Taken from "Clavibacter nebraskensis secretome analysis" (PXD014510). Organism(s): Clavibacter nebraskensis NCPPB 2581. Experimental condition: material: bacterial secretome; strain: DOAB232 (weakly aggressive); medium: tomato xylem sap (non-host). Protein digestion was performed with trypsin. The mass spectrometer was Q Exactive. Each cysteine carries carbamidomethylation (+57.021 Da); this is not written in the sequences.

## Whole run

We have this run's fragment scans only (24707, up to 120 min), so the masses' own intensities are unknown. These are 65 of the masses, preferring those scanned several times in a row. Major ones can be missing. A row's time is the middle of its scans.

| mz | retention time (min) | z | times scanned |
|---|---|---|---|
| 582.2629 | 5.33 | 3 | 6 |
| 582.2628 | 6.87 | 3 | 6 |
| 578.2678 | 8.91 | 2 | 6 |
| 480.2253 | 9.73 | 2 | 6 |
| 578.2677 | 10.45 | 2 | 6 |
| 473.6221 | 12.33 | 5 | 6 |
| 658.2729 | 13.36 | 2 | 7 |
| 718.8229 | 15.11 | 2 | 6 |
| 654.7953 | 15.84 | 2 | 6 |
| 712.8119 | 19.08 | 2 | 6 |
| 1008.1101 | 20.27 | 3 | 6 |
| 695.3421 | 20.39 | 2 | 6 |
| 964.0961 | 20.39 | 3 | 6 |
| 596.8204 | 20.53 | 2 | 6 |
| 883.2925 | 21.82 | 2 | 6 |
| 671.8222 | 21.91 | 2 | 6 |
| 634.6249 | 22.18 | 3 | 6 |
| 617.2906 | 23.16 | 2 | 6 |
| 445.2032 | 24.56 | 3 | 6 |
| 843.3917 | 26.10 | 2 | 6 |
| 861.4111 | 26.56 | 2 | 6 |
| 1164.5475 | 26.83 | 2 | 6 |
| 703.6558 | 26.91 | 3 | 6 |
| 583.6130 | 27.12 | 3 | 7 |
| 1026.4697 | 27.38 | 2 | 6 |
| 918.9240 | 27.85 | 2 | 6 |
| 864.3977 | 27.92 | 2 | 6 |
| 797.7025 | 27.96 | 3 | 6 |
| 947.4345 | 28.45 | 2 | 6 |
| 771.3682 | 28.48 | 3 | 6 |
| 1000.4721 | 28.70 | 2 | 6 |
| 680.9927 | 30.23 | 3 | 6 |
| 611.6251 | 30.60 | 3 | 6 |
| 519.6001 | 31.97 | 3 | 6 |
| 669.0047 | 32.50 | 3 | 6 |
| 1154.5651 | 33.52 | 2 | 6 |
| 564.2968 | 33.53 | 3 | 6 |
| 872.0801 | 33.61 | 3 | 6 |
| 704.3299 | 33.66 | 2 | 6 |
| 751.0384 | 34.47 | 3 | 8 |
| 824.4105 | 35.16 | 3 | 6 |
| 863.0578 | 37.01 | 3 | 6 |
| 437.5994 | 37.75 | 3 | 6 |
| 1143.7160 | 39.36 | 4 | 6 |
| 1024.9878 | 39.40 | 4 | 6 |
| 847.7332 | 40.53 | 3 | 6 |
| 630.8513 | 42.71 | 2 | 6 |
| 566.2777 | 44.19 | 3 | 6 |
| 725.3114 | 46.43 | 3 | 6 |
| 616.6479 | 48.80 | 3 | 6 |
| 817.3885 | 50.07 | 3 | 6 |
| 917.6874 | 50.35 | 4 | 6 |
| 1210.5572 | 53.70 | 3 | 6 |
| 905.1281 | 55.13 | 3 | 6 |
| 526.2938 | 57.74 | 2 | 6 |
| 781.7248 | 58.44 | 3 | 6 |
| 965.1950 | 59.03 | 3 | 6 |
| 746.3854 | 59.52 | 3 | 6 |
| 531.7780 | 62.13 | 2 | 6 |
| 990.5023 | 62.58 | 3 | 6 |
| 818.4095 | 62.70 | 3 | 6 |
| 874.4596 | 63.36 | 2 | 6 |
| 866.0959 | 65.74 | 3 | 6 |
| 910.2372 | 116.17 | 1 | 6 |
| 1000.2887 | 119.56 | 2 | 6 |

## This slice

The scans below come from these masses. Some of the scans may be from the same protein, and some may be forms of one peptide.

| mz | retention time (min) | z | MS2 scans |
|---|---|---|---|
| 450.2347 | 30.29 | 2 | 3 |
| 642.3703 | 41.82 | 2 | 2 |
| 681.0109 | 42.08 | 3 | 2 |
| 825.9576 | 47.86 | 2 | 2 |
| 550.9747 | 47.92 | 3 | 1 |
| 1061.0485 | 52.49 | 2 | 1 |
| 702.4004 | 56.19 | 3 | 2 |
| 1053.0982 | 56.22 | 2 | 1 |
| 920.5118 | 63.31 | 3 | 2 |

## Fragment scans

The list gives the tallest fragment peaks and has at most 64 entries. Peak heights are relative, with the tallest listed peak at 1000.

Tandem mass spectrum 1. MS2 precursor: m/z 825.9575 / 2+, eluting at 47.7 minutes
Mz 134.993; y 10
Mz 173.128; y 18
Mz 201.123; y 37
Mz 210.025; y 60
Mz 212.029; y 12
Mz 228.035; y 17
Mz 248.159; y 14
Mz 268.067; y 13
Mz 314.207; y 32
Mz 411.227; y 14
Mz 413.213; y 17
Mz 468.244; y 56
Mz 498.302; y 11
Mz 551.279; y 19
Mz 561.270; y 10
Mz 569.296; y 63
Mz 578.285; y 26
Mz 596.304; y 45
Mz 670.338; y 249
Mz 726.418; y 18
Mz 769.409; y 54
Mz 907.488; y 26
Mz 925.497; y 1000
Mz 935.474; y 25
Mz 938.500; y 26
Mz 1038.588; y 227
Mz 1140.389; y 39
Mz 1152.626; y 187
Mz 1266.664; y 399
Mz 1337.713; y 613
Peak identities: y9 925.50, y13 1337.71, y12 1266.66, y6 670.34, y10 1038.59, y11 1152.63, y5 569.30, y4 468.24, y7 769.41, b6-NH3 596.30, b2 201.12, b3 314.21, y9-H2O 907.49, y5-H2O 551.28, b7 726.42, a2 173.13, int. IANN 413.21, y3 411.23, y2 248.16
Possible sequences:
- SLIANNIVGVTTGYTK (98%)
Source protein: Large ribosomal subunit protein uL6 (rplF, A0AAI9EK53)

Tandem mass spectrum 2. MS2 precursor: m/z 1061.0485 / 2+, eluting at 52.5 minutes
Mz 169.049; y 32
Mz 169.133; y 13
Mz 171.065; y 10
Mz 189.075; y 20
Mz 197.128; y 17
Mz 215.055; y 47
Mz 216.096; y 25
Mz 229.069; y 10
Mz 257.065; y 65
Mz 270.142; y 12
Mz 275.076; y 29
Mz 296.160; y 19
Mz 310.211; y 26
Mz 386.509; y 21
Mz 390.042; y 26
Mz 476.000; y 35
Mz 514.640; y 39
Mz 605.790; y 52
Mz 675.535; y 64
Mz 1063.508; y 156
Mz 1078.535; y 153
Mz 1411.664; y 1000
Peak identities: no ion series assigned
Possible sequences: no confident match

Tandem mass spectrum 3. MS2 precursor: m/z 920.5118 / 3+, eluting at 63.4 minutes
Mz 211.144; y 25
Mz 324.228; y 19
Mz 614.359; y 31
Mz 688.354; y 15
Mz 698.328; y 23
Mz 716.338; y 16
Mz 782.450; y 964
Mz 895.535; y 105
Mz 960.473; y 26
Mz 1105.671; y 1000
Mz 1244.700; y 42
Peak identities: y11 1105.67, y8 782.45, y9 895.54, y6 614.36, int. PI 211.14, b7-H2O 698.33, int. PII 324.23, b7 716.34
Possible sequences:
- LDVTDATPIITLGEGGTPLIPAPALSAR (60%)
Source protein: Threonine synthase (thrC, A0AAI8ZHL0), if the peptide is right

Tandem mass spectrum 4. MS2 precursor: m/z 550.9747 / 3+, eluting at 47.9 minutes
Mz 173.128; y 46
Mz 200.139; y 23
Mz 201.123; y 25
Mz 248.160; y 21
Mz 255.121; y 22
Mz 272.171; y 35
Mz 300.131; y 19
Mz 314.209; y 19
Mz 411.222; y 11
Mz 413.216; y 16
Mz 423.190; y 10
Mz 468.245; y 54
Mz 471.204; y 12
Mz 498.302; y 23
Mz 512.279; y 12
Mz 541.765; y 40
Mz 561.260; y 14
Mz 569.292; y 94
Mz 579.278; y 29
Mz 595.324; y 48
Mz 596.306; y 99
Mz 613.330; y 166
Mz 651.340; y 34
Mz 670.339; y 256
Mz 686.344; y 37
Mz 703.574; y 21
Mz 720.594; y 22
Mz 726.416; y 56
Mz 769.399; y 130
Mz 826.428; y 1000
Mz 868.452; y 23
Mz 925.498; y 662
The same neutral mass as scan 1, in a different charge state and at about the same time. The peaks in common include scan 1's b3, b7, y2, y3, y4, y5, y6 and y9.
Peak identities: y8 826.43, y9 925.50, y6 670.34, b6 613.33, b6-NH3 596.31, y5 569.29, b7 726.42, y4 468.25, b6-H2O 595.32, a2 173.13, b2 201.12, y2 248.16, b3 314.21, int. ANN 300.13, int. IANN 413.22, y3 411.22, int. TTGY 423.19
Possible sequences:
- SLIANNIVGVTTGYTK (99%)
Source protein: Large ribosomal subunit protein uL6 (rplF, A0AAI9EK53)

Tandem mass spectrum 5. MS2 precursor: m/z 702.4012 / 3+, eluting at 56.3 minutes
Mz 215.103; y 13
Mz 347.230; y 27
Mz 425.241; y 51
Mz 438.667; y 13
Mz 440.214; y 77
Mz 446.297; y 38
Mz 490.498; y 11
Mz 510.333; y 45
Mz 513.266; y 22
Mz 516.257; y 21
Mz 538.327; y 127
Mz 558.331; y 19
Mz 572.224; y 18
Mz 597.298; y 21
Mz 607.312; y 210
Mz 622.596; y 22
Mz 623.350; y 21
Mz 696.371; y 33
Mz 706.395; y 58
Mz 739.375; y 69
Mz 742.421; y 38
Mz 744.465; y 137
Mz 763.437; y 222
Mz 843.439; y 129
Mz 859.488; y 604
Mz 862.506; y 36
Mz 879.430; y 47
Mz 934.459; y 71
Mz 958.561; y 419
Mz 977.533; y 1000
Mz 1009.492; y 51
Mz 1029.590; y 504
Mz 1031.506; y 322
Peak identities: b10 977.53, y8 859.49, y10 1029.59, y9 958.56, b8 763.44, y7 744.47, b5 538.33, int. PAGVD 440.21, int. PIDV 425.24, a5 510.33, y4 446.30, b9 862.51, y3 347.23, int. DV 215.10
Possible sequences:
- LPIDVPAGVDVAVDGQLVTVK (99%)
Source protein: Large ribosomal subunit protein uL6 (rplF, A0AAI9EK53)

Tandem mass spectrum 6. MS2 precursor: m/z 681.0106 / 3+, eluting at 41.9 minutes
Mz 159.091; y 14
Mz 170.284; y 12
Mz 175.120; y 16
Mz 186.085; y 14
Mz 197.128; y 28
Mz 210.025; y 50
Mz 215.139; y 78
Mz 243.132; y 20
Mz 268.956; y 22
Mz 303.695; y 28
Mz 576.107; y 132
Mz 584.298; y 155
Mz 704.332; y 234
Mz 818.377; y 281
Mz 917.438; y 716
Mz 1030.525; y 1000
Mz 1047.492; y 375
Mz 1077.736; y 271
Peak identities: y9 1030.53, y8 917.44, y7 818.38, y6 704.33, y10^2+ 584.30, a2 215.14, int. PV 197.13, b2 243.13, y1 175.12
Possible sequences:
- ELSANYPVHLVNSVNNDR (90%)
Source protein: Threonine synthase (thrC, A0AAI8ZHL0)

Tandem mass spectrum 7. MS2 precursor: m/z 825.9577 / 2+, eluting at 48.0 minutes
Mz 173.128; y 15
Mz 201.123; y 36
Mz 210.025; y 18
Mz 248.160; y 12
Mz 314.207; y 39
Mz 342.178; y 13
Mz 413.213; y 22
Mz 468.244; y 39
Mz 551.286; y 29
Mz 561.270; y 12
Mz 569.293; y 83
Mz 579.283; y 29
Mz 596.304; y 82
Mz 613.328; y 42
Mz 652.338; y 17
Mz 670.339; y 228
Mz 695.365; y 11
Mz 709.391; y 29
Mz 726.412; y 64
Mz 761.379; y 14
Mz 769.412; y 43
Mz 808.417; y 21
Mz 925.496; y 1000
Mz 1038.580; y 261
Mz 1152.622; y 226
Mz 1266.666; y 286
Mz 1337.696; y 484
Same precursor as scan 1 and at about the same time. Shared peaks include that scan's y5, y6, y7, y9, y10, y11, y12 and y13.
Peak identities: y9 925.50, y13 1337.70, y12 1266.67, y10 1038.58, y6 670.34, y11 1152.62, y5 569.29, b6-NH3 596.30, b7 726.41, y7 769.41, b6 613.33, y4 468.24, b3 314.21, b2 201.12, y5-H2O 551.29, b7-NH3 709.39, int. IANN 413.21, y8-H2O 808.42, a2 173.13, int. NNI 342.18, y2 248.16
Possible sequences:
- SLIANNIVGVTTGYTK (99%)
Source protein: Large ribosomal subunit protein uL6 (rplF, A0AAI9EK53)

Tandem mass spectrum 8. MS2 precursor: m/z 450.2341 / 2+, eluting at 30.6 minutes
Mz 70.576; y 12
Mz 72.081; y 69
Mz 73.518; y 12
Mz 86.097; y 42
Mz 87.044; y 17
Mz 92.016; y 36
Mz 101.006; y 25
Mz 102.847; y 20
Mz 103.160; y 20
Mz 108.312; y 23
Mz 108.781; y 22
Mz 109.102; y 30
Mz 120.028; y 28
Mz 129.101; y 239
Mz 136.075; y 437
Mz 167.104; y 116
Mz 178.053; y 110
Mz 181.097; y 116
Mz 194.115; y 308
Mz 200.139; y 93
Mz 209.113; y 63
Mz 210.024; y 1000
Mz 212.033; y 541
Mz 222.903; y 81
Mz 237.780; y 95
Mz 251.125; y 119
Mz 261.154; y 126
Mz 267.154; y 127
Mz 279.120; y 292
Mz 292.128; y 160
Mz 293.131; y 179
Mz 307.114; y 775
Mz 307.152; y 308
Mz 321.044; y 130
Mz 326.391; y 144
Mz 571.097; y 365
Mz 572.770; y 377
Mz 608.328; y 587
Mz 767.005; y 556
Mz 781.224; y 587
Peak identities: no ion series assigned
Possible sequences: unidentified

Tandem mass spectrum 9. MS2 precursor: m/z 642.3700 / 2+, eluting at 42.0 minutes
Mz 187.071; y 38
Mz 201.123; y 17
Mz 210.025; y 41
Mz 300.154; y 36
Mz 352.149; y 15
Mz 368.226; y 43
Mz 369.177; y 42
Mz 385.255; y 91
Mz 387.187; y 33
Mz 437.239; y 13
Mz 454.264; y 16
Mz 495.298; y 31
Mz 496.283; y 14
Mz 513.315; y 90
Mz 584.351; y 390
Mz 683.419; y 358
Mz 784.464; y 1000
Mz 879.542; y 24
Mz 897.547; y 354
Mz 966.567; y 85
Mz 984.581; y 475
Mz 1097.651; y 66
Peak identities: y7 784.46, y9 984.58, y5 584.35, y6 683.42, y8 897.55, y3 385.26, y4 513.32, y9-H2O 966.57, y3-NH3 368.23, b4-H2O 369.18, b2 187.07, b3 300.15, b4 387.19, y8-H2O 879.54, int. LS 201.12, y4-NH3 496.28
Possible sequences:
- GELSLTVAQPIR (99%)
Source protein: Large ribosomal subunit protein uL6 (rplF, A0AAI9EK53)

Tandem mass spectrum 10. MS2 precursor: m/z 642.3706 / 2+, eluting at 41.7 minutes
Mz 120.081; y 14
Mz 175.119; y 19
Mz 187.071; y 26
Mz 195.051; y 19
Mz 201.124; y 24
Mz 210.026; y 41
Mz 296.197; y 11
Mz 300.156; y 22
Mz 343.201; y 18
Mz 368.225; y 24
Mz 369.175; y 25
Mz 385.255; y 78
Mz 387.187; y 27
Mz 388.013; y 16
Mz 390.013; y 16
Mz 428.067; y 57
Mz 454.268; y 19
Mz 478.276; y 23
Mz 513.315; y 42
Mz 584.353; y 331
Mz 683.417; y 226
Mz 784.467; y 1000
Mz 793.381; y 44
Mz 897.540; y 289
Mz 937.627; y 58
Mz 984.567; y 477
Same precursor as scan 9 and at about the same time. The peaks in common include scan 9's b2, b3, b4, y3, y4, y5, y6 and y7.
Peak identities: y7 784.47, y5 584.35, y6 683.42, y3 385.26, y4 513.32, b4 387.19, b2 187.07, b4-H2O 369.18, int. LS 201.12, y3-NH3 368.23, b3 300.16, y1 175.12
Possible sequences:
- GELSLTVAQPIR (99%)
Source protein: Large ribosomal subunit protein uL6 (rplF, A0AAI9EK53)

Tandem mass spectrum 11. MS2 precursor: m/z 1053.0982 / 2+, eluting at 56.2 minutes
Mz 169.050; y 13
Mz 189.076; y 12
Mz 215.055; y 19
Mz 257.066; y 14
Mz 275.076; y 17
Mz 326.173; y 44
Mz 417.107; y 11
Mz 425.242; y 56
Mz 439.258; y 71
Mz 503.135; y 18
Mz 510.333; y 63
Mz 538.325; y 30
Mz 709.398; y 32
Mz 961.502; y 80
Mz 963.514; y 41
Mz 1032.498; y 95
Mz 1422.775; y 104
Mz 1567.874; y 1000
Peak identities: y16 1567.87, b4 439.26, a5 510.33, int. PIDV 425.24, int. PID 326.17, b5 538.33
Possible sequences:
- LPIDVPAGVDVAVDGQLVTVK (60%)
Source protein: Large ribosomal subunit protein uL6 (rplF, A0AAI9EK53), if the peptide is right

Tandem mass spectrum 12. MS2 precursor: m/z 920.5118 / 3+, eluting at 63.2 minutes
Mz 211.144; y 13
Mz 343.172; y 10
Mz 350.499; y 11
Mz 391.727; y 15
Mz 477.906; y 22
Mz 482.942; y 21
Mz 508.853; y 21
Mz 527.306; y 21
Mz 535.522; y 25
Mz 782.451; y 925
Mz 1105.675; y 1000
Peak identities: y11 1105.68, y8 782.45, y8^2+ 391.73, int. PI 211.14
Possible sequences:
- LDVTDATPIITLGEGGTPLIPAPALSAR (60%)
Source protein: Threonine synthase (thrC, A0AAI8ZHL0), if the peptide is right

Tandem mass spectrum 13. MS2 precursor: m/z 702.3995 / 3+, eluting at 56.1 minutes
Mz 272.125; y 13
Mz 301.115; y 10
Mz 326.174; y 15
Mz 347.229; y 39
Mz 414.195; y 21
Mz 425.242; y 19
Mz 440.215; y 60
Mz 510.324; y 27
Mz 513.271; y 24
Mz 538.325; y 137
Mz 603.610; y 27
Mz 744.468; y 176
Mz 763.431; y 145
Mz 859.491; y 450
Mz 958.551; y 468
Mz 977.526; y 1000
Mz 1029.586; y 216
The same precursor as scan 5 and at about the same time. The peaks in common include scan 5's b5, b8, b10, y3, y7, y8, y9 and y10.
Peak identities: b10 977.53, y9 958.55, y8 859.49, y10 1029.59, y7 744.47, b8 763.43, b5 538.33, int. PAGVD 440.22, y3 347.23, a5 510.32, int. DGQL 414.20, int. PIDV 425.24, int. GVD 272.13, int. DGQ 301.12
Possible sequences:
- LPIDVPAGVDVAVDGQLVTVK (90%)
Source protein: Large ribosomal subunit protein uL6 (rplF, A0AAI9EK53)

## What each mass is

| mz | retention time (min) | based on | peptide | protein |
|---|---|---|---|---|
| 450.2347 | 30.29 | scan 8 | unknown | - |
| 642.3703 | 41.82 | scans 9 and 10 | GELSLTVAQPIR | rplF |
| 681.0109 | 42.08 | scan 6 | ELSANYPVHLVNSVNNDR | thrC |
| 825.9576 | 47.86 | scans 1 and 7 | SLIANNIVGVTTGYTK | rplF |
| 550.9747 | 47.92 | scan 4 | SLIANNIVGVTTGYTK | rplF |
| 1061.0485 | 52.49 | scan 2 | unknown | - |
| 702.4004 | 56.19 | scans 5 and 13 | LPIDVPAGVDVAVDGQLVTVK | rplF |
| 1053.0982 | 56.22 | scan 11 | LPIDVPAGVDVAVDGQLVTVK (uncertain) | rplF, if the peptide is right |
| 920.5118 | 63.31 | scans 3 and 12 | LDVTDATPIITLGEGGTPLIPAPALSAR (uncertain) | thrC, if the peptide is right |

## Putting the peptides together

- Scans 1, 4, 5, 7, 9, 10 and 13: 3 peptides of Large ribosomal subunit protein uL6 (rplF, A0AAI9EK53). These scans cover residues 7-27, 31-42 and 70-85 of its 178 residues. Scan 11 may belong here too.